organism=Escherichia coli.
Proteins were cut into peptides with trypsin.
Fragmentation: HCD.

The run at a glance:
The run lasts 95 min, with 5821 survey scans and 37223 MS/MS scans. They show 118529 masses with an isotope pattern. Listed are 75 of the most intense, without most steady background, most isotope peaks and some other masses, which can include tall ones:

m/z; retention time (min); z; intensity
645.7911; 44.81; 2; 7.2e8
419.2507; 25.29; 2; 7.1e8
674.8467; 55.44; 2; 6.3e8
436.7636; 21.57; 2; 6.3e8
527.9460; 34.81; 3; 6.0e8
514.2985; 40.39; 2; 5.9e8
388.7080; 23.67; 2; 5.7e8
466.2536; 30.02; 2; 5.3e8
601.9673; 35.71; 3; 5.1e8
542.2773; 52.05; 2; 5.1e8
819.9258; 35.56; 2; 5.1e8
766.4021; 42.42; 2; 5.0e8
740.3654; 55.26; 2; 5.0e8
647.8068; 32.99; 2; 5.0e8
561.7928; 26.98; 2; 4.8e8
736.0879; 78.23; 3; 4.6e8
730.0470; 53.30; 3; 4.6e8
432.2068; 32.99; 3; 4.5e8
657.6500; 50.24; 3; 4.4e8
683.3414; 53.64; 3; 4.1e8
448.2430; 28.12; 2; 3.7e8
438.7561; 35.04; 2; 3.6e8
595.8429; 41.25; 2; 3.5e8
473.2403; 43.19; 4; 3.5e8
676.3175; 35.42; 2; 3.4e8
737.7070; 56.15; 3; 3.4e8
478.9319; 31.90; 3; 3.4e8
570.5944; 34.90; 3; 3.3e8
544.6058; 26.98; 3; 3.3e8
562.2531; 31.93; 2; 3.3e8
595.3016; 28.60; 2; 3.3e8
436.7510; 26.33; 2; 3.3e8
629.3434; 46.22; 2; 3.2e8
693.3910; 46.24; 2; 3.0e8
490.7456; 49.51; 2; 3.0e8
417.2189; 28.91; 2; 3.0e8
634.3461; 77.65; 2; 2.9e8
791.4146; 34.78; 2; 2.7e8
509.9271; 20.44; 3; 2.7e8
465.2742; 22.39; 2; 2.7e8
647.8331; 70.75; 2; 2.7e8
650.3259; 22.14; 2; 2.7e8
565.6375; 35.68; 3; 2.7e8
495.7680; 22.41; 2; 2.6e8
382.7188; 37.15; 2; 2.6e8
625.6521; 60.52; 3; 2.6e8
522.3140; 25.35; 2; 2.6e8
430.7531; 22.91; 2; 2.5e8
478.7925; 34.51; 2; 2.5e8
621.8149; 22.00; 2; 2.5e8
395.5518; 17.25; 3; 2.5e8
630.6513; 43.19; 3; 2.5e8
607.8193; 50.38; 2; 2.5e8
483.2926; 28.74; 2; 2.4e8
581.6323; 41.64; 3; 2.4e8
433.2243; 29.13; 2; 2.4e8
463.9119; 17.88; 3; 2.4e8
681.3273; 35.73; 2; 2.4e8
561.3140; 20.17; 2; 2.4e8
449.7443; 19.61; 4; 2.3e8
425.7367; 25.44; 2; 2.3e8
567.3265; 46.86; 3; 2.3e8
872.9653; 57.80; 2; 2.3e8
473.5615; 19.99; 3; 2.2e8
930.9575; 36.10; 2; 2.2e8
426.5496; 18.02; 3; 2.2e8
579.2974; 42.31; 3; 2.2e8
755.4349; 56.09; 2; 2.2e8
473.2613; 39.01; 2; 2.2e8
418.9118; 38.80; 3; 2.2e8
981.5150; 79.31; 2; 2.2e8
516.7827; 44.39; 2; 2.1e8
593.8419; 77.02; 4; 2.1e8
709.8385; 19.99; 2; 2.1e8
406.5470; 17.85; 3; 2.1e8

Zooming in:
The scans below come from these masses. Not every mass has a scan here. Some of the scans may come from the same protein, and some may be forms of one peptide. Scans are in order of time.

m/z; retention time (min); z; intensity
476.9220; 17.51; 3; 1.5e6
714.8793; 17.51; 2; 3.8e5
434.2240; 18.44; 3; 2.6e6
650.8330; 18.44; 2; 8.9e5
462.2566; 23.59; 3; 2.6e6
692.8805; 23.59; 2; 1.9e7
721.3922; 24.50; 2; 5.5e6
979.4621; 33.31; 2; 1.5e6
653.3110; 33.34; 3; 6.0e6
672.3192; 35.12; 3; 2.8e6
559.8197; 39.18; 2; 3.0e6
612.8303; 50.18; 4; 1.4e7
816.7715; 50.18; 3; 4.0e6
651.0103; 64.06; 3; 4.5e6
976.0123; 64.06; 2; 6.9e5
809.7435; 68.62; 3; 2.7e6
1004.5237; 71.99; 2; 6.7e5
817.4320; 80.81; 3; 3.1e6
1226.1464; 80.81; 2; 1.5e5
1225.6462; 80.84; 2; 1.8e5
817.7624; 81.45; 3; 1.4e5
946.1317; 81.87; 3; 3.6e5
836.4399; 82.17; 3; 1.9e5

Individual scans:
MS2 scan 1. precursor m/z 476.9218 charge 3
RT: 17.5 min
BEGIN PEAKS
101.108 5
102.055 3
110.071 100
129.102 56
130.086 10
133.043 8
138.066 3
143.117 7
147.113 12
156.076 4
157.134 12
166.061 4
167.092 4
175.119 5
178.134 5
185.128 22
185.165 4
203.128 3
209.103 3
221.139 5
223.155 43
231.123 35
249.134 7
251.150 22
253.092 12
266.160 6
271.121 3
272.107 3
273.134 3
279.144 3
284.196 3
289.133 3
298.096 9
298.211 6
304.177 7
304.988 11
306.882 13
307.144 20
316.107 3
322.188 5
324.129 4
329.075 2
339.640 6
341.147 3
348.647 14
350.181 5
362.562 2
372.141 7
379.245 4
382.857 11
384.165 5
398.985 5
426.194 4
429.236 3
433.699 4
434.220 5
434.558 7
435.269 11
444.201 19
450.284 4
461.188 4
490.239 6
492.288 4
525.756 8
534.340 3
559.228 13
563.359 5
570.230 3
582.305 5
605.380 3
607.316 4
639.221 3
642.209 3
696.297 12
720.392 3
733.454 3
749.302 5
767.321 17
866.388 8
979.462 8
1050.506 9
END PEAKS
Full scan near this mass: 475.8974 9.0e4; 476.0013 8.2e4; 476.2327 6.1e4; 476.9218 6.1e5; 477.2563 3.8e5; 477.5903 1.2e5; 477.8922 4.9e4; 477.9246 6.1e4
Assignment: KHIALVAHDHC[Carbamidomethyl]K (99%)
Protein: Methylglyoxal synthase (mgsA, P0A732)
Ion assignments: a1+ 101.11; imm H 110.07; y1-H2O+ 129.10; y1-NH3+ 130.09; imm C(cam) 133.04; y1+ 147.11; int IA-CO 157.13; int IA 185.13; int AH 209.10; int HI-CO 223.16; b2-NH3+ 249.13; int HI 251.15; int HD 253.09; b2+ 266.16; int ALV 284.20; y2-H2O+ 289.13; int HC[Carbamidomethyl] 298.10; int IAL 298.21; y2+ 307.14; int HIA 322.19; int AHD 324.13; y5-H2O++ 339.64; y5++ 348.65; b3+ 379.25; y6++ 384.17; y3-H2O+ 426.19; y7++ 433.70; y11+++ 434.22; y11+++ isotope 434.56; int HIAL 435.27; y3+ 444.20; b4+ 450.28; int AHDH 461.19; y8++ 490.24; y9++ 525.76; y4+ 559.23; b5+ 563.36; y10++ 582.31; y5+ 696.30; y6-H2O+ 749.30; y6+ 767.32; y7+ 866.39; y8+ 979.46; y9+ 1050.51

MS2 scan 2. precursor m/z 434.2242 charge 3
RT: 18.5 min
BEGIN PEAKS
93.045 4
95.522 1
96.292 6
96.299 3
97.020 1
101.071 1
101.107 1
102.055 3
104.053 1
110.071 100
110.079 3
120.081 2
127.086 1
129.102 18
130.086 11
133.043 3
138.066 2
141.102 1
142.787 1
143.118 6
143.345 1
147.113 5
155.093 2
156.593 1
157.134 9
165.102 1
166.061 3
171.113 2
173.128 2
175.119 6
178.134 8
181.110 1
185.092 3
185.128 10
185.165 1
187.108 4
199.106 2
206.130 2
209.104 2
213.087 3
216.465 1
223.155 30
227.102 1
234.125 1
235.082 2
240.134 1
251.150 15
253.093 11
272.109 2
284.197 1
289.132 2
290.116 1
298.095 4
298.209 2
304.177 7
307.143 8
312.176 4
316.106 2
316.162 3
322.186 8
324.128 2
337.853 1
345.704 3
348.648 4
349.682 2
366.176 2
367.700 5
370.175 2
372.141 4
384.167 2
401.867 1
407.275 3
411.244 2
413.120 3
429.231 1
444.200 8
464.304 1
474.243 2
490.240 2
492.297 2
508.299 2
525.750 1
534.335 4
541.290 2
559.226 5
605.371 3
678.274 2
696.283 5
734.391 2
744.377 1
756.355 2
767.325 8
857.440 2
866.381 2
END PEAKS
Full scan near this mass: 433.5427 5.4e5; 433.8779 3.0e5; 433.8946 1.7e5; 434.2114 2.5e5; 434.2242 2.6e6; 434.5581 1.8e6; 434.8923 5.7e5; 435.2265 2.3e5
Compared with scan 1, this peptide measures about 128.09 Da lighter. The peaks in common include scan 1's y4+, y5+, y5++, y6+, y6++, y7+, y8++ and y9++. Shifted by that mass: scan 1's b3+ to 251.15 (b2+ here), b4+ to 322.19 (b3+ here).
Assignment: HIALVAHDHC[Carbamidomethyl]K (99%)
Protein: Methylglyoxal synthase (mgsA, P0A732)
Ion assignments: imm K 101.11; imm H 110.07; y1-H2O+ 129.10; y1-NH3+ 130.09; imm C(cam) 133.04; int VA-CO 143.12; y1+ 147.11; int IA-CO 157.13; int VA 171.11; int IA 185.13; int AH 209.10; a2+ 223.16; b2+ 251.15; int HD 253.09; int ALV 284.20; y2-H2O+ 289.13; y2-NH3+ 290.12; int HC[Carbamidomethyl] 298.10; int IAL 298.21; b3-H2O+ 304.18; y2+ 307.14; b3+ 322.19; int AHD 324.13; y5++ 348.65; y6++ 384.17; int DHC[Carbamidomethyl] 413.12; b8++ 429.23; y3+ 444.20; y8++ 490.24; y9++ 525.75; b5+ 534.34; y4+ 559.23; b6+ 605.37; y5-H2O+ 678.27; y5+ 696.28; y6+ 767.33; y7+ 866.38

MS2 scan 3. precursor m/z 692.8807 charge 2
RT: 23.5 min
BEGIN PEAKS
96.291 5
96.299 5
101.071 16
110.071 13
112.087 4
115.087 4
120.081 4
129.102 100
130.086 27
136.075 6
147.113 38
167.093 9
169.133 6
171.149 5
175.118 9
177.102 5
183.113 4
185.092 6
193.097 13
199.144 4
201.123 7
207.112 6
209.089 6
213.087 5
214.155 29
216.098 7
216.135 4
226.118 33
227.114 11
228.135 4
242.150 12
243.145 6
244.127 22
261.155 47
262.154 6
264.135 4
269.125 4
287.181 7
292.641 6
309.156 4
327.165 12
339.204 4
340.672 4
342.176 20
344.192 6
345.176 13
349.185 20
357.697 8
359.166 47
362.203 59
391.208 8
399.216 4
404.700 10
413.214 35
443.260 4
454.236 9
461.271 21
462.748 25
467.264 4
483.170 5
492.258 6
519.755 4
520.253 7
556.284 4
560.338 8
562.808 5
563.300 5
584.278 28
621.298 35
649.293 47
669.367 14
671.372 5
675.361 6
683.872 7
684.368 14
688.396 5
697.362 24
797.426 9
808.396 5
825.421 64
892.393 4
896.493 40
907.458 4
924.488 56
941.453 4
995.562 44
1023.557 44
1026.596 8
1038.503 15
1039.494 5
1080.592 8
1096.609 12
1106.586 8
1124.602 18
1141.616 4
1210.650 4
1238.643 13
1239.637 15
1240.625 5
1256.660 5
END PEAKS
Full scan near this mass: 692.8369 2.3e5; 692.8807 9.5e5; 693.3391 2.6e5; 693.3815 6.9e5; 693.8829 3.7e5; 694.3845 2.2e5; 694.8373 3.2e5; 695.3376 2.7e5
Assignment: SRDPQLQVVTNK (99%)
Protein: Inner membrane lipoprotein DcrB (dcrB, P0AEE1)
Ion assignments: imm Q 101.07; imm R-NH3 112.09; y1-H2O+ 129.10; y1-NH3+ 130.09; y1+ 147.11; int VV-CO 171.15; int VT-H2O 183.11; int DP-CO 185.09; int VV 199.14; int VT 201.12; int DP 213.09; int QL-CO 214.16; int TN 216.10; int PQ 226.12; b2-NH3+ 227.11; int QV 228.14; int QL 242.15; y2-H2O+ 243.15; y2-NH3+ 244.13; y2+ 261.16; int PQL 339.20; b6-NH3++ 340.67; y3-H2O+ 344.19; y3-NH3+ 345.18; b6++ 349.19; b3+ 359.17; y3+ 362.20; b7-NH3++ 404.70; b7++ 413.21; y4-H2O+ 443.26; b8-NH3++ 454.24; y4+ 461.27; b8++ 462.75; int PQLQ 467.26; a5+ 556.28; y5+ 560.34; b10++ 562.81; b5+ 584.28; a6+ 669.37; y6-NH3+ 671.37; precursor-H2O++ 683.87; precursor-NH3++ 684.37; y6+ 688.40; b6+ 697.36; a7+ 797.43; b7-NH3+ 808.40; b7+ 825.42; a8+ 896.49; b8-NH3+ 907.46; b8+ 924.49; a9+ 995.56; b9+ 1023.56; y9+ 1026.60; a10+ 1096.61; b10-H2O+ 1106.59; b10+ 1124.60; y10+ 1141.62; a11+ 1210.65; b11+ 1238.64; b11+ isotope 1239.64

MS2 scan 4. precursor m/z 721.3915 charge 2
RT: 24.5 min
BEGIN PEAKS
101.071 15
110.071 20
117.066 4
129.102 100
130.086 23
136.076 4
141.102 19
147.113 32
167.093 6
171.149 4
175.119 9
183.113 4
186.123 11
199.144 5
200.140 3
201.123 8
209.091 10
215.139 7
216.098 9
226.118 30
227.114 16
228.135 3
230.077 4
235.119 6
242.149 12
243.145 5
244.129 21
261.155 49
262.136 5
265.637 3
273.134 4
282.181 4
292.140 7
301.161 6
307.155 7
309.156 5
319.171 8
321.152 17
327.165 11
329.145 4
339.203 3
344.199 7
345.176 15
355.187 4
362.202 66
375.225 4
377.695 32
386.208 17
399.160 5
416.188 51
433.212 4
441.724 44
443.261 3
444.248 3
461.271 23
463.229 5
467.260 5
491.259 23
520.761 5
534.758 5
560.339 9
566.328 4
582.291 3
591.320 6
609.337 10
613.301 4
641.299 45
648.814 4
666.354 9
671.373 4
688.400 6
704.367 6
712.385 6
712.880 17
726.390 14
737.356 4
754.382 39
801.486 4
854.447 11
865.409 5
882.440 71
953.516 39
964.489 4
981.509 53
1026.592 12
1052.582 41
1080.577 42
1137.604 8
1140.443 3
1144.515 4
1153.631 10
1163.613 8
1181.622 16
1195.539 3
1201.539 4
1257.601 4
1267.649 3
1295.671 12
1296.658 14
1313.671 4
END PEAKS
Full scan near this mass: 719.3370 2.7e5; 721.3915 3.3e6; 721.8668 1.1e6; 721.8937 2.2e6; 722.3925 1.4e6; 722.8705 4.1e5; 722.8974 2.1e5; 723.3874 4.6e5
Relative to scan 3, the neutral mass is about 57.02 Da heavier. The peaks in common include that scan's y1+, y2+, y3+, y4+, y5+, y6+ and y9+. Moved by the same mass, divided by the ion's charge: scan 3's b3+ to 416.19, b5+ to 641.30, b6+ to 754.38, b6++ to 377.70, b7+ to 882.44.
Assignment: [Carbamidomethyl]-SRDPQLQVVTNK (65%); or another sequence or form (35%)
Protein: Inner membrane lipoprotein DcrB (dcrB, P0AEE1), if the peptide is right
Ion assignments: imm Q 101.07; a1+ 117.07; y1-H2O+ 129.10; y1-NH3+ 130.09; y1+ 147.11; int VV-CO 171.15; int VT-H2O 183.11; int VV 199.14; int QV-CO 200.14; int VT 201.12; int TN 216.10; int PQ 226.12; int QV 228.14; int QL 242.15; y2-H2O+ 243.15; y2-NH3+ 244.13; y2+ 261.16; b2+ 301.16; int PQL 339.20; y3-NH3+ 345.18; y3+ 362.20; b6++ 377.70; b3-NH3+ 399.16; b3+ 416.19; b7-NH3++ 433.21; b7++ 441.72; y4-H2O+ 443.26; y4-NH3+ 444.25; y4+ 461.27; int PQLQ 467.26; b8++ 491.26; y5+ 560.34; int PQLQV 566.33; b10++ 591.32; a5+ 613.30; b5+ 641.30; y6-NH3+ 671.37; y6+ 688.40; precursor-H2O++ 712.39; precursor-NH3++ 712.88; a6+ 726.39; b6-NH3+ 737.36; b6+ 754.38; y7+ 801.49; a7+ 854.45; b7-NH3+ 865.41; b7+ 882.44; a8+ 953.52; b8-NH3+ 964.49; b8+ 981.51; y9+ 1026.59; a9+ 1052.58; b9+ 1080.58; a10+ 1153.63; b10-H2O+ 1163.61; b10+ 1181.62; b11+ 1295.67

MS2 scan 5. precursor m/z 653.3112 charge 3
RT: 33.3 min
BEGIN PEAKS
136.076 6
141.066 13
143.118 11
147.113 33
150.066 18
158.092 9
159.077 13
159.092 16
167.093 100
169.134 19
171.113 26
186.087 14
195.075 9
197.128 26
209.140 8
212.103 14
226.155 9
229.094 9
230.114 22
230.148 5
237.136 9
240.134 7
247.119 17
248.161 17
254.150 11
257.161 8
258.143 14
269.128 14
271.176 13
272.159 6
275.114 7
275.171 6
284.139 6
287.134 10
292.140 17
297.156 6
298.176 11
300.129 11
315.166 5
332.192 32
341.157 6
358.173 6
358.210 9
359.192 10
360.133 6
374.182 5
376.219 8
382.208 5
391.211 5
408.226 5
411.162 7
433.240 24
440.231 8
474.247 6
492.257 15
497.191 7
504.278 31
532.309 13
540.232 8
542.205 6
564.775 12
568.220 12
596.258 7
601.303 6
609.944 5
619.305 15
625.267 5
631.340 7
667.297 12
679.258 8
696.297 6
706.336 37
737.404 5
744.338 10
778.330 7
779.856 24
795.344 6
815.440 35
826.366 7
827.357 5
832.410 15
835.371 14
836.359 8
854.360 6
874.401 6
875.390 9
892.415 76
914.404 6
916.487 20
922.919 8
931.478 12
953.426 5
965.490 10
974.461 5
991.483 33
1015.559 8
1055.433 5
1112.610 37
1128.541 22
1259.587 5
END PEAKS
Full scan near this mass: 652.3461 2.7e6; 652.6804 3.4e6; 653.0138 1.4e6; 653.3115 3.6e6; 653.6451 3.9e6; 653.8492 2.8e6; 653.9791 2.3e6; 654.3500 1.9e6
Assignment: LGTQANNMHVWSDATGQK (99%)
Protein: Inner membrane lipoprotein DcrB (dcrB, P0AEE1)
Ion assignments: a2+ 143.12; y1+ 147.11; imm W 159.09; b2+ 171.11; int ATG-H2O 212.10; int ATG 230.11; b3-H2O+ 254.15; y2-H2O+ 257.16; y2-NH3+ 258.14; b3+ 272.16; y2+ 275.17; int GTQ 287.13; int ANN 300.13; y3-NH3+ 315.17; y3+ 332.19; int GTQA 358.17; int NNM 360.13; b4-H2O+ 382.21; y4+ 433.24; int NNMH 497.19; y5+ 504.28; y10++ 564.78; y6+ 619.31; y7+ 706.34; y13++ 744.34; y14++ 779.86; y15-NH3++ 835.37; y8-H2O+ 874.40; y8-NH3+ 875.39; y8+ 892.42; y17-NH3++ 914.40; y17++ 922.92; y9-NH3+ 974.46; y9+ 991.48; y10+ 1128.54; y11+ 1259.59

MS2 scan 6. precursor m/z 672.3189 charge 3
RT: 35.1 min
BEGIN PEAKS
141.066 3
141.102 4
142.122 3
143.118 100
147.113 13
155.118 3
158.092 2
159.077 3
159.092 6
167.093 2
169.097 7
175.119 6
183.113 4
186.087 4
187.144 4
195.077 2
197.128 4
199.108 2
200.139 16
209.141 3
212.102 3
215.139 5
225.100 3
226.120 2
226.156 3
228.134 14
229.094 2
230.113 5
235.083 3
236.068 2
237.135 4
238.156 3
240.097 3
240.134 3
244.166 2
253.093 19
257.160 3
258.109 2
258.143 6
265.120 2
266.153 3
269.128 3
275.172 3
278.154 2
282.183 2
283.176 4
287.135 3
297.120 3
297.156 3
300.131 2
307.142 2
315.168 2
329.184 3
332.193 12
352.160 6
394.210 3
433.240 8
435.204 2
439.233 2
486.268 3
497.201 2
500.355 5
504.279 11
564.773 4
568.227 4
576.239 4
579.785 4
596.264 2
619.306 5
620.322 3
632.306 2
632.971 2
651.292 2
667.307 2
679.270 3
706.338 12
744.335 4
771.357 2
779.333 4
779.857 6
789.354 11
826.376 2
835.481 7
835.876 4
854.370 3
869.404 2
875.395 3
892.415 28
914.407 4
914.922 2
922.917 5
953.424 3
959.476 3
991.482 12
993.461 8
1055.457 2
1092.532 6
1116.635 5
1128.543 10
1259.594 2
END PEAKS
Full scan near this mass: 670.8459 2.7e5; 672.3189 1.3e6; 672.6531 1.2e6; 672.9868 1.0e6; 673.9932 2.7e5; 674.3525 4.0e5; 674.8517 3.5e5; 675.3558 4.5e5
Relative to scan 5, this peptide measures about 57.02 Da heavier. The peaks in common include scan 5's y8+, y9+, y10+, y10++, y11+, y13++, y14++ and y17++. Moved by the same mass: that scan's b2+ to 228.13, b3+ to 329.18.
Assignment: [Carbamidomethyl]-LGTQANNMHVWSDATGQK (85%); or another sequence or form (15%)
Protein: Inner membrane lipoprotein DcrB (dcrB, P0AEE1)
Ion assignments: int GT-H2O 141.07; a1+ 143.12; y1+ 147.11; int AN-CO 158.09; int GT 159.08; imm W 159.09; int AN 186.09; a2+ 200.14; int HV-CO 209.14; int TQ-H2O 212.10; b2+ 228.13; int NN 229.09; int TQ 230.11; int HV 237.14; y2-H2O+ 257.16; y2-NH3+ 258.14; y2+ 275.17; int GTQ 287.14; int ANN 300.13; y3-NH3+ 315.17; b3+ 329.18; y3+ 332.19; y4+ 433.24; b4-H2O+ 439.23; y5-H2O+ 486.27; y5+ 504.28; y10++ 564.77; y6+ 619.31; y7+ 706.34; y13++ 744.34; y14++ 779.86; b8-H2O+ 869.40; y8-NH3+ 875.40; y8+ 892.42; y17-NH3++ 914.41; y17++ 922.92; y9+ 991.48; y10+ 1128.54; y11+ 1259.59

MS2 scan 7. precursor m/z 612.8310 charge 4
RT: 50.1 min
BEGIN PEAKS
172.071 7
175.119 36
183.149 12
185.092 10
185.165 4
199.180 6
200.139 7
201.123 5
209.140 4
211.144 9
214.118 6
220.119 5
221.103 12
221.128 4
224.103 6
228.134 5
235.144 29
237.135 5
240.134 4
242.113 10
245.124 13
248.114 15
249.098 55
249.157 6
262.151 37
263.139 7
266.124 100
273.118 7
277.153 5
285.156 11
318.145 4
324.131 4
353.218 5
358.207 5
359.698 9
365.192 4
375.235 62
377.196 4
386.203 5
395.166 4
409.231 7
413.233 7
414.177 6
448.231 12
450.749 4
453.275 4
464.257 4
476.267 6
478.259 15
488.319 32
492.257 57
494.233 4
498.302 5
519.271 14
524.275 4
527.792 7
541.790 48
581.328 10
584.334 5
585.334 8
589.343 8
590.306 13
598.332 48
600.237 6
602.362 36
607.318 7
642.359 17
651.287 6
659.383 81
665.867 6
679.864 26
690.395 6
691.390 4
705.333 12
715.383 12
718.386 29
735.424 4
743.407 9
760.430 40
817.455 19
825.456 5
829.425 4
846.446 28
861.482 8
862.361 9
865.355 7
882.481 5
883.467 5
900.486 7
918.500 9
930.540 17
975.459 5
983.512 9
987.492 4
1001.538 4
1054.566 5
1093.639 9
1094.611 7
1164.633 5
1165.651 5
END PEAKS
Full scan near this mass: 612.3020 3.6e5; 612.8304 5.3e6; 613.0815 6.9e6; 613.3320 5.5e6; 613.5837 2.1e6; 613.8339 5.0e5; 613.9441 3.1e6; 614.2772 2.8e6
Assignment: HQPLLEQHVLYATGTTGNLISR (99%)
Protein: Methylglyoxal synthase (mgsA, P0A732)
Ion assignments: int GN 172.07; y1+ 175.12; int PL-CO 183.15; int NL-CO 200.14; int IS 201.12; int HV-CO 209.14; int PL 211.14; int NL 228.13; int HV 237.14; y2-NH3+ 245.12; b2-H2O+ 248.11; b2-NH3+ 249.10; int LY-CO 249.16; y2+ 262.15; b2+ 266.12; int TGN 273.12; int LY 277.15; int GNL 285.16; y3-NH3+ 358.21; b6++ 359.70; int QHV 365.19; y3+ 375.24; int TGNL 386.20; int EQH 395.17; y9-H2O++ 450.75; y4+ 488.32; b8++ 492.26; int EQHV 494.23; b9++ 541.79; int PLLEQ 581.33; y5-NH3+ 585.33; b5+ 589.34; b10++ 598.33; y5+ 602.36; y6-NH3+ 642.36; y6+ 659.38; b11++ 679.86; a6+ 690.40; b12++ 715.38; b6+ 718.39; y7-NH3+ 743.41; y7+ 760.43; b7-NH3+ 829.43; b7+ 846.45; y8+ 861.48; y9-H2O+ 900.49; y9+ 918.50; b8+ 983.51; y10-H2O+ 1001.54

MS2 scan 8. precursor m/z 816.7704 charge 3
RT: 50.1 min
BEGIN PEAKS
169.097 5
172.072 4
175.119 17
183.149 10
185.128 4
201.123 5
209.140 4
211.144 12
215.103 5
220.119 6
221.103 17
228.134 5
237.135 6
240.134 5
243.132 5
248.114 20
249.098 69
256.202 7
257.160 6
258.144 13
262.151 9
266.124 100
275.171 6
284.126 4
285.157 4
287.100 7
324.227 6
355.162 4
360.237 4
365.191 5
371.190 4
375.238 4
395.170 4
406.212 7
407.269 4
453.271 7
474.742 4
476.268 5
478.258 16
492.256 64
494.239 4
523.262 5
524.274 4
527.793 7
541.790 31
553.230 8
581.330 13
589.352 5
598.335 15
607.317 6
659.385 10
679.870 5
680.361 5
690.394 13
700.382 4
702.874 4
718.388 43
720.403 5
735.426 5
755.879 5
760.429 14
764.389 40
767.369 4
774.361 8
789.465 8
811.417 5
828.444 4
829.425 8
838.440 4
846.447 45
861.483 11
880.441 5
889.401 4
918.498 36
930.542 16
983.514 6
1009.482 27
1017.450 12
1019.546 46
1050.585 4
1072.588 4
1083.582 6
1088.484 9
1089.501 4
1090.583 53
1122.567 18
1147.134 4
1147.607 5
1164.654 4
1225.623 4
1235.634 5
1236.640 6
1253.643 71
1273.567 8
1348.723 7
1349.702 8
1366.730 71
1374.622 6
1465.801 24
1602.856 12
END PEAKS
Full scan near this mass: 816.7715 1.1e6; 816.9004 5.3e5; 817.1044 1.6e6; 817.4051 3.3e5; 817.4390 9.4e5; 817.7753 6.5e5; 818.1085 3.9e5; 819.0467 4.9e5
The same neutral mass as scan 7, in a different charge state and at about the same time. Shared peaks include scan 7's b11++, y1+, y2+, y3+, y6+, y7+, y8+ and y9+.
Assignment: HQPLLEQHVLYATGTTGNLISR (99%)
Protein: Methylglyoxal synthase (mgsA, P0A732)
Ion assignments: int GN 172.07; y1+ 175.12; int PL-CO 183.15; int IS 201.12; int HV-CO 209.14; int PL 211.14; int NL 228.13; int HV 237.14; int LE 243.13; b2-H2O+ 248.11; b2-NH3+ 249.10; y2+ 262.15; b2+ 266.12; int GNL 285.16; int PLL 324.23; int QHV 365.19; int LEQ 371.19; y3+ 375.24; int EQH 395.17; int PLLE 453.27; b4+ 476.27; b8++ 492.26; int EQHV 494.24; b9++ 541.79; int PLLEQ 581.33; b5+ 589.35; b10++ 598.34; y6+ 659.39; b11++ 679.87; a6+ 690.39; b6-H2O+ 700.38; b6+ 718.39; y7+ 760.43; b7-H2O+ 828.44; b7-NH3+ 829.43; b7+ 846.45; y8+ 861.48; y9+ 918.50; b8+ 983.51; y10+ 1019.55; y11-H2O+ 1072.59; y20-NH3++ 1083.58; y11+ 1090.58; y21-NH3++ 1147.61; y12-H2O+ 1235.63; y12-H2O+ isotope 1236.64; y12+ 1253.64; y13-H2O+ 1348.72; y13-NH3+ 1349.70; y13+ 1366.73; y14+ 1465.80; y15+ 1602.86

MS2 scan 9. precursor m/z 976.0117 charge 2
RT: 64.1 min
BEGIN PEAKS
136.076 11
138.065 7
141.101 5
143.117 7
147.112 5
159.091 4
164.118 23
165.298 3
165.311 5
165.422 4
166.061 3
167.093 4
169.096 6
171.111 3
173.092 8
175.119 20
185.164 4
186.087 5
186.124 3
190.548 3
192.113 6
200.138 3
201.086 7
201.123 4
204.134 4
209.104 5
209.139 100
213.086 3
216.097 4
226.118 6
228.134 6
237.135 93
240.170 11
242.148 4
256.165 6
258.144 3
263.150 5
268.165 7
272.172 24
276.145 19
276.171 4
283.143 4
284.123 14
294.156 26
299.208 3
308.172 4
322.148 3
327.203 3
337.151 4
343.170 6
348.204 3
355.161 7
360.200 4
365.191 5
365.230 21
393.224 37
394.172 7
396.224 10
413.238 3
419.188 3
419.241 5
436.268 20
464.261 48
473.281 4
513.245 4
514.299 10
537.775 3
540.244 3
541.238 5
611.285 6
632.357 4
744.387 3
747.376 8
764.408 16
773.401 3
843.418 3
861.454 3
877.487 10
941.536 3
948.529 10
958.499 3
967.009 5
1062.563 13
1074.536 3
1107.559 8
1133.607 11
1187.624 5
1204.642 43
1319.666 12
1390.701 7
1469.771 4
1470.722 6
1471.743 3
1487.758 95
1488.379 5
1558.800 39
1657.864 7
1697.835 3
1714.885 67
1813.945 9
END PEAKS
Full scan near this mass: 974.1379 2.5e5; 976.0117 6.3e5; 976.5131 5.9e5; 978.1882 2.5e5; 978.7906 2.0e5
Assignment: HVGVAPADAANALGSFINAR (99%)
Protein: UDP-N-acetylmuramate--L-alanyl-gamma-D-glutamyl-meso-2,6-diaminoheptandioate ligase (mpl, P37773)
Ion assignments: int AP-CO 141.10; int VA-CO 143.12; int AP 169.10; int VA 171.11; y1+ 175.12; int AN 186.09; int IN-CO 200.14; a2+ 209.14; int IN 228.13; b2+ 237.14; int ALG 242.15; int VGV 256.17; int LGS 258.14; int VAP 268.17; b3-H2O+ 276.15; int PAD 284.12; b3+ 294.16; int VGVA 327.20; y3-NH3+ 343.17; int APAD 355.16; y3+ 360.20; a4+ 365.23; b4+ 393.22; a5+ 436.27; b5+ 464.26; y4+ 473.28; b12++ 537.78; int PADAAN 540.24; b7+ 632.36; y15++ 744.39; b8+ 747.38; y7+ 764.41; y8+ 877.49; y9+ 948.53; precursor-H2O++ 967.01; y10+ 1062.56; b12+ 1074.54; y11+ 1133.61; b13+ 1187.62; y12+ 1204.64; y13+ 1319.67; y14+ 1390.70; y15-H2O+ 1469.77; y15-NH3+ 1470.72; y15+ 1487.76; y16+ 1558.80; y17+ 1657.86; y18-NH3+ 1697.84; y18+ 1714.89; y19+ 1813.95

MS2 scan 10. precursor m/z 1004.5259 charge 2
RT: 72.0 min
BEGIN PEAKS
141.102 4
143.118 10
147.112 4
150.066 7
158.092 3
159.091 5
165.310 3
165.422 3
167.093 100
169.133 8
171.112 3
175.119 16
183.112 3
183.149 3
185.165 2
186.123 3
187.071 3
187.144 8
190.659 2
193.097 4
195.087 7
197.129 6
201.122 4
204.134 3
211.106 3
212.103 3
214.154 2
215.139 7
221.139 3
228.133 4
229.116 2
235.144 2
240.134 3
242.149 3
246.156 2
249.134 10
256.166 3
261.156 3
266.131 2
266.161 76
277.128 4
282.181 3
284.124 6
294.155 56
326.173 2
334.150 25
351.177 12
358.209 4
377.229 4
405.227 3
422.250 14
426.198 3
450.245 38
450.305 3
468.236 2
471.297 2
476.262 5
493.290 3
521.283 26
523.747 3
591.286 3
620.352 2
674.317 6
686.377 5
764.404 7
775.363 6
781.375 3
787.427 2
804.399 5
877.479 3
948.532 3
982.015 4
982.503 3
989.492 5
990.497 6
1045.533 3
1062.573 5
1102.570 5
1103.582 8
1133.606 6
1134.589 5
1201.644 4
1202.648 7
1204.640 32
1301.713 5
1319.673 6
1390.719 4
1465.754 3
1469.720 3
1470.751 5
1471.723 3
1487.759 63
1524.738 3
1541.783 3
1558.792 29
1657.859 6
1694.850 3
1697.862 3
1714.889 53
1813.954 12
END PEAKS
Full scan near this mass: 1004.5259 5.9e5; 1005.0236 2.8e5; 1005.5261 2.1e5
Relative to scan 9, the neutral mass is about 57.03 Da heavier. Shared peaks include that scan's y11+, y12+, y13+, y15+, y16+, y17+, y18+ and y19+. Moved by the same mass: scan 9's b2+ to 294.16, b3+ to 351.18, b4+ to 450.25, b5+ to 521.28, b8+ to 804.40.
Assignment: [Carbamidomethyl]-HVGVAPADAANALGSFINAR (80%); or H[Carbamidomethyl]VGVAPADAANALGSFINAR (5%)
Protein: UDP-N-acetylmuramate--L-alanyl-gamma-D-glutamyl-meso-2,6-diaminoheptandioate ligase (mpl, P37773)
Ion assignments (best match): int VA-CO 143.12; y1-NH3+ 158.09; a1+ 167.09; int VA 171.11; y1+ 175.12; int AD 187.07; b1+ 195.09; int IN 228.13; int APA 240.13; int ALG 242.15; y2+ 246.16; int VGV 256.17; a2+ 266.16; int PAD 284.12; b2+ 294.16; b3+ 351.18; a4+ 422.25; int PADAA 426.20; b4+ 450.25; a5+ 493.29; b5+ 521.28; y5+ 620.35; y7+ 764.40; b8+ 804.40; y9+ 948.53; y10-NH3+ 1045.53; y10+ 1062.57; y11+ 1133.61; y12+ 1204.64; y13+ 1319.67; y15+ 1487.76; y16-NH3+ 1541.78; y16+ 1558.79; y17+ 1657.86; y18-NH3+ 1697.86; y18+ 1714.89; y19+ 1813.95

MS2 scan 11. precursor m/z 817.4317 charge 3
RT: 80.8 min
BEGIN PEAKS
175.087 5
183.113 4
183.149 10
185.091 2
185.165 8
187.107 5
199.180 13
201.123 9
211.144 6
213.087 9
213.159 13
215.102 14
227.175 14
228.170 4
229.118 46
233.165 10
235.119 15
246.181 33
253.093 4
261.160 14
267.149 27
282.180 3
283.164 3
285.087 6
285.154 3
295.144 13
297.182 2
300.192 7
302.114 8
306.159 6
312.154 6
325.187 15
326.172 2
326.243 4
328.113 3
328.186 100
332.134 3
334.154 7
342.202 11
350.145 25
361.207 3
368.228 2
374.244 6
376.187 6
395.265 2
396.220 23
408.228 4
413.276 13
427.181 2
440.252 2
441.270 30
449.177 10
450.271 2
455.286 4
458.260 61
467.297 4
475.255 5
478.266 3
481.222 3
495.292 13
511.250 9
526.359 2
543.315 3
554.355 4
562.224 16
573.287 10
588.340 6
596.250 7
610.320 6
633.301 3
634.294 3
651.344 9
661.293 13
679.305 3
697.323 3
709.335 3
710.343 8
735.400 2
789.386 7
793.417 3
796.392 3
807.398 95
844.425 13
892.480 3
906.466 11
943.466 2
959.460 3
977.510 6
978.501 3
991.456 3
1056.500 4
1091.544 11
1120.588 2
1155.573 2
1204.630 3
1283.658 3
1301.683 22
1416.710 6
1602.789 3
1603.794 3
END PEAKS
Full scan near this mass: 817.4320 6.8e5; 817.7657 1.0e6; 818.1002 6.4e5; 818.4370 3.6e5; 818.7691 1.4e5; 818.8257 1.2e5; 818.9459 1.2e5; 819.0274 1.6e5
Assignment: IDVLIFFWDPLNAVPHDPDVK (99%)
Protein: Methylglyoxal synthase (mgsA, P0A732)
Ion assignments: int PL-CO 183.15; int DP-CO 185.09; int VL-CO 185.17; int DV-CO 187.11; int LI-CO 199.18; a2+ 201.12; int PL 211.14; int DP 213.09; int VL 213.16; int DV 215.10; int LI 227.18; y2-H2O+ 228.17; b2+ 229.12; int IF-CO 233.17; int PH 235.12; y2+ 246.18; int HD 253.09; int IF 261.16; int FF-CO 267.15; int NAV 285.15; int FF 295.14; a3+ 300.19; int WD 302.11; int FW-CO 306.16; int PDV 312.15; int PLN 325.19; int DPL 326.17; int VLI 326.24; int DPD 328.11; b3+ 328.19; int FW 334.15; int PHD 350.15; y3+ 361.21; int LIF 374.24; int PLNA 396.22; int IFF 408.23; a4+ 413.28; int DPDV 427.18; y4-H2O+ 440.25; b4+ 441.27; y4+ 458.26; int FFW 481.22; int PLNAV 495.29; a5+ 526.36; b5+ 554.36; int PHDPD 562.22; y5+ 573.29; int FFWD 596.25; y12++ 651.34; int PHDPDV 661.29; y6+ 710.34; y7-H2O+ 789.39; y7+ 807.40; y8+ 906.47; y9+ 977.51; y10+ 1091.54; y11+ 1204.63; y12+ 1301.68; y13+ 1416.71; y14+ 1602.79; y14+ isotope 1603.79

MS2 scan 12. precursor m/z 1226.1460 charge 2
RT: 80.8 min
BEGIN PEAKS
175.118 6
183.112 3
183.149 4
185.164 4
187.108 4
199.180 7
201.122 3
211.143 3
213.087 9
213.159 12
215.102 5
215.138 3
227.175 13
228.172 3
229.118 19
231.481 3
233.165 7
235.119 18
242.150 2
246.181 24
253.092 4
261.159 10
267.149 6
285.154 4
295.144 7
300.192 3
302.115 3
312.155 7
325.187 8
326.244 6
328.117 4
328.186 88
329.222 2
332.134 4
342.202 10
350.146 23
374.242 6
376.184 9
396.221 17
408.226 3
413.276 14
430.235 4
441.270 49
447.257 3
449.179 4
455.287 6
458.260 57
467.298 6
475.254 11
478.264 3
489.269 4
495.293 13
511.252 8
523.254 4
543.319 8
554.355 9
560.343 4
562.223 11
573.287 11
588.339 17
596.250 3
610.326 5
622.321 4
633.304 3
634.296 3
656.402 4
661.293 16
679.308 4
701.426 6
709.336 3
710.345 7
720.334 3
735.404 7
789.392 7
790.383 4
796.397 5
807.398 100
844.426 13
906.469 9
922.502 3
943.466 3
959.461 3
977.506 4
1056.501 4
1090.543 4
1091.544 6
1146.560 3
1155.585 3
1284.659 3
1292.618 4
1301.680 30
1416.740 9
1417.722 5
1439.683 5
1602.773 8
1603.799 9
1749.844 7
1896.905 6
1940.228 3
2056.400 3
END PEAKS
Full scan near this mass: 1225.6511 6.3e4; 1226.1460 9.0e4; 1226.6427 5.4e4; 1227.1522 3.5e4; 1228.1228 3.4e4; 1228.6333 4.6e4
Assignment: IDVLIFFWDPLNAVPHDPDVK via the M+1 peak (99%)
Protein: Methylglyoxal synthase (mgsA, P0A732)
Ion assignments: int PL-CO 183.15; int VL-CO 185.16; int DV-CO 187.11; int LI-CO 199.18; a2+ 201.12; int PL 211.14; int DP 213.09; int VL 213.16; int DV 215.10; int LI 227.18; y2-H2O+ 228.17; b2+ 229.12; int IF-CO 233.17; int PH 235.12; y2+ 246.18; int HD 253.09; int IF 261.16; int FF-CO 267.15; int NAV 285.15; int FF 295.14; a3+ 300.19; int WD 302.12; int PDV 312.16; int PLN 325.19; int VLI 326.24; b3+ 328.19; int PHD 350.15; int LIF 374.24; int PLNA 396.22; int IFF 408.23; a4+ 413.28; b4+ 441.27; int FWD 449.18; y4+ 458.26; int PLNAV 495.29; b5+ 554.36; int PHDPD 562.22; y5+ 573.29; int FFWD 596.25; int PHDPDV 661.29; b6+ 701.43; y6+ 710.35; y7-H2O+ 789.39; y7+ 807.40; y8+ 906.47; y9+ 977.51; y10+ 1091.54; y12-NH3+ 1284.66; y12+ 1301.68; y14+ 1602.77; y15+ 1749.84; y16+ 1896.91

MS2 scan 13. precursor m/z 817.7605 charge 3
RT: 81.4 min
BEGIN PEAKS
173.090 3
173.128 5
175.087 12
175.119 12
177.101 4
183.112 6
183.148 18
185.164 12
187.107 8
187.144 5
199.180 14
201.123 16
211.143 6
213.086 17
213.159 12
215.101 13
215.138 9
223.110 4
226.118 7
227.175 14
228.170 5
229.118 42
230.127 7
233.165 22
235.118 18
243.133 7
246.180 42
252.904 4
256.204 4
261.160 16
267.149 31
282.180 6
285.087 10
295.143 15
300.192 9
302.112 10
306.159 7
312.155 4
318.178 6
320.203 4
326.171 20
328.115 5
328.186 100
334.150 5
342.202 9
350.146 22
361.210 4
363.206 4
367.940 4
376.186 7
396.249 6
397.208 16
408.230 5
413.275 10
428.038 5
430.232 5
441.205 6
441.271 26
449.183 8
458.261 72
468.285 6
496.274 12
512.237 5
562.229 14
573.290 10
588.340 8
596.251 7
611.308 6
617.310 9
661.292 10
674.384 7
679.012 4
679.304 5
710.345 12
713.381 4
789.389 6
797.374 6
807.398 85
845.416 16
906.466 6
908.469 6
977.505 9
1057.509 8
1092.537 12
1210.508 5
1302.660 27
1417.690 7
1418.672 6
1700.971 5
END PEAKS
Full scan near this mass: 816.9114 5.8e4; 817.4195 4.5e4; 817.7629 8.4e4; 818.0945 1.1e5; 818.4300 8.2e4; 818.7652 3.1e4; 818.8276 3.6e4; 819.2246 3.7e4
Relative to scan 11, the neutral mass is about 0.99 Da heavier. The peaks in common include that scan's y2+, y3+, y4+, y5+, y6+, y7+, y8+ and y9+. Shifted by that mass: that scan's y10+ to 1092.54, y12+ to 1302.66, y13+ to 1417.69.
Assignment: IDVLIFFWDPLN[Deamidated]AVPHDPDVK (99%)
Protein: Methylglyoxal synthase (mgsA, P0A732)
Ion assignments: int PL-CO 183.15; int VL-CO 185.16; int DV-CO 187.11; int LI-CO 199.18; a2+ 201.12; int PL 211.14; int DP 213.09; int VL 213.16; int DV 215.10; int LI 227.18; y2-H2O+ 228.17; b2+ 229.12; int IF-CO 233.17; int PH 235.12; y2+ 246.18; int IF 261.16; int FF-CO 267.15; int FF 295.14; a3+ 300.19; int WD 302.11; int PDV 312.16; int DPL 326.17; int DPD 328.12; b3+ 328.19; int PHD 350.15; y3+ 361.21; int PLN[Deamidated]A 397.21; int IFF 408.23; a4+ 413.28; b4+ 441.27; int FWD 449.18; y4+ 458.26; int PLN[Deamidated]AV 496.27; int PHDPD 562.23; y5+ 573.29; int FFWD 596.25; int PHDPDV 661.29; y6+ 710.35; y7-H2O+ 789.39; y7+ 807.40; y8+ 906.47; y9+ 977.51; y10+ 1092.54; y12+ 1302.66; y13+ 1417.69

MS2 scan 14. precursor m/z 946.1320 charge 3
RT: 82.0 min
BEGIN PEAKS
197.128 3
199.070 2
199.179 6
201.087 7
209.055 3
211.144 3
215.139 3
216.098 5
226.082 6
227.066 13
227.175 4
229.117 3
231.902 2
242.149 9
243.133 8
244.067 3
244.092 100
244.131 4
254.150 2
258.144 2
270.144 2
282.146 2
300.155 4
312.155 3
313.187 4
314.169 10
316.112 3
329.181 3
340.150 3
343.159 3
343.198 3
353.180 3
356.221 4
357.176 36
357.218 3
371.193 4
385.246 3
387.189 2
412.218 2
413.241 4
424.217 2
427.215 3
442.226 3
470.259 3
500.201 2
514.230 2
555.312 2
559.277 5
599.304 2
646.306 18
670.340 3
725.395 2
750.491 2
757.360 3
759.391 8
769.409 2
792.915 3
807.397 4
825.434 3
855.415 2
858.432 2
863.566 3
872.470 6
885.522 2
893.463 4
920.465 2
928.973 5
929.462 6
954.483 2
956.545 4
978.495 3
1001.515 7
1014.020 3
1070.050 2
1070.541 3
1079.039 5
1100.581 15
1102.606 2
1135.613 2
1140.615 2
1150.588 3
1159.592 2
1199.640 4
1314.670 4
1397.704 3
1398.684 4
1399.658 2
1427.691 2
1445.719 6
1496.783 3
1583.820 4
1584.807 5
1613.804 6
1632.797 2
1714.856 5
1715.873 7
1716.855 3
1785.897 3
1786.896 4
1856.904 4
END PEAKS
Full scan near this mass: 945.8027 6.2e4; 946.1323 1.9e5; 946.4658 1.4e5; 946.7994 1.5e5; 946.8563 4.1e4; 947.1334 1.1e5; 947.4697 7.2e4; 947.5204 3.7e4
Assignment: no peptide assigned

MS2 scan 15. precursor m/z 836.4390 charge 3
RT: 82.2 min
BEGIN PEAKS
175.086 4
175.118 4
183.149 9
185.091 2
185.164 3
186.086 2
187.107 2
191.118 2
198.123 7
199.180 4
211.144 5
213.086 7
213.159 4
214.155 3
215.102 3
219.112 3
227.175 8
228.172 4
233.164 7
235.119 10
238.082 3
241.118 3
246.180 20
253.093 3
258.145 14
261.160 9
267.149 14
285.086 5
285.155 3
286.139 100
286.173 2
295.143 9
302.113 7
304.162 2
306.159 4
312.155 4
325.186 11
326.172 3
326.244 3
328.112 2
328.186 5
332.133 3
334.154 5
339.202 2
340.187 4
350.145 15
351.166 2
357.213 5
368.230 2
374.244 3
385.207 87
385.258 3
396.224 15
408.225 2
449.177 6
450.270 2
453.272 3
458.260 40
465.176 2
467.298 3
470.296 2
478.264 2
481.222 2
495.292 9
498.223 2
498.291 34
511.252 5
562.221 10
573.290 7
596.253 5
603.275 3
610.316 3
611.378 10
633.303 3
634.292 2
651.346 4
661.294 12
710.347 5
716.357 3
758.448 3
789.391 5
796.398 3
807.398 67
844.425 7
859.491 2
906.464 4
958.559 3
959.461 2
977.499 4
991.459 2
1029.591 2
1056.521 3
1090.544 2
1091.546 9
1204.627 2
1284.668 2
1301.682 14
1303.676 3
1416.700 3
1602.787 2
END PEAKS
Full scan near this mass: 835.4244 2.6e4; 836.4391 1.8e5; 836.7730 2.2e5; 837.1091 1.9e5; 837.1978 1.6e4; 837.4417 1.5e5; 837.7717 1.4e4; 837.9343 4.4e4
Against scan 11, the neutral mass is about 57.02 Da heavier. The peaks in common include scan 11's y8+, y9+, y10+, y11+, y12+, y12++, y13+ and y14+. Shifted by that mass: scan 11's b2+ to 286.14, b3+ to 385.21, b4+ to 498.29, b5+ to 611.38.
Assignment: [Carbamidomethyl]-IDVLIFFWDPLNAVPHDPDVK (75%); or another sequence or form (25%)
Protein: Methylglyoxal synthase (mgsA, P0A732), if the peptide is right
Ion assignments: int PL-CO 183.15; int DP-CO 185.09; int VL-CO 185.16; int NA 186.09; int DV-CO 187.11; int LI-CO 199.18; int PL 211.14; int DP 213.09; int VL 213.16; int DV 215.10; int LI 227.18; y2-H2O+ 228.17; int IF-CO 233.16; int PH 235.12; y2+ 246.18; int HD 253.09; a2+ 258.15; int IF 261.16; int FF-CO 267.15; int NAV 285.16; b2+ 286.14; int FF 295.14; int WD 302.11; int FW-CO 306.16; int PDV 312.16; int PLN 325.19; int DPL 326.17; int VLI 326.24; int DPD 328.11; int DVL 328.19; int FW 334.15; int PHD 350.15; a3+ 357.21; int LIF 374.24; b3+ 385.21; int PLNA 396.22; int IFF 408.23; y4+ 458.26; a4+ 470.30; int FFW 481.22; int PLNAV 495.29; b4+ 498.29; int PHDPD 562.22; y5+ 573.29; int FFWD 596.25; b5+ 611.38; y12++ 651.35; int PHDPDV 661.29; y6+ 710.35; b6+ 758.45; y7-H2O+ 789.39; y7+ 807.40; y8+ 906.46; y9+ 977.50; y10+ 1091.55; y11+ 1204.63; y12-NH3+ 1284.67; y12+ 1301.68; b10+ 1303.68; y13+ 1416.70; y14+ 1602.79

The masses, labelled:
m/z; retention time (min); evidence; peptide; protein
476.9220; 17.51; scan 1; KHIALVAHDHC[Carbamidomethyl]K; mgsA
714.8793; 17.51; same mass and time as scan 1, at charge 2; KHIALVAHDHC[Carbamidomethyl]K; mgsA
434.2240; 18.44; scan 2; HIALVAHDHC[Carbamidomethyl]K; mgsA
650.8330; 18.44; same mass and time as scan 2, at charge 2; HIALVAHDHC[Carbamidomethyl]K; mgsA
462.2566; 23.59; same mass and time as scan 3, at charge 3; SRDPQLQVVTNK; dcrB
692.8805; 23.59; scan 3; SRDPQLQVVTNK; dcrB
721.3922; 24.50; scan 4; [Carbamidomethyl]-SRDPQLQVVTNK (uncertain); dcrB, if the peptide is right
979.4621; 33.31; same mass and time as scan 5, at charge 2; LGTQANNMHVWSDATGQK; dcrB
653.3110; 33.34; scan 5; LGTQANNMHVWSDATGQK; dcrB
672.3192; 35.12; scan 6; [Carbamidomethyl]-LGTQANNMHVWSDATGQK; dcrB
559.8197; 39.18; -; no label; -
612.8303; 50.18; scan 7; HQPLLEQHVLYATGTTGNLISR; mgsA
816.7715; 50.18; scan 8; HQPLLEQHVLYATGTTGNLISR; mgsA
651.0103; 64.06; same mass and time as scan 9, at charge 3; HVGVAPADAANALGSFINAR; mpl
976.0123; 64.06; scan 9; HVGVAPADAANALGSFINAR; mpl
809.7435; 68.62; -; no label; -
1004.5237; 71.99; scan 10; [Carbamidomethyl]-HVGVAPADAANALGSFINAR (site uncertain); mpl
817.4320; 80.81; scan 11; IDVLIFFWDPLNAVPHDPDVK; mgsA
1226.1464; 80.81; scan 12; IDVLIFFWDPLNAVPHDPDVK via the M+1 peak; mgsA
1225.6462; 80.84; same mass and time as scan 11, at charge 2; IDVLIFFWDPLNAVPHDPDVK; mgsA
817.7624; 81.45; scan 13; IDVLIFFWDPLN[Deamidated]AVPHDPDVK; mgsA
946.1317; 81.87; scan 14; no label; -
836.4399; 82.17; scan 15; [Carbamidomethyl]-IDVLIFFWDPLNAVPHDPDVK (uncertain); mgsA, if the peptide is right

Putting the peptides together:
- Scans 1, 2, 7, 8, 11, 12 and 13: 4 peptides of Methylglyoxal synthase (mgsA, P0A732). These scans cover residues 12-23, 33-54 and 83-103 of its 152 residues. Scan 15 may belong here too.
- Scans 3, 5 and 6: 2 peptides of Inner membrane lipoprotein DcrB (dcrB, P0AEE1). These scans cover residues 65-82 and 109-120 of its 185 residues. Scan 4 may belong here too.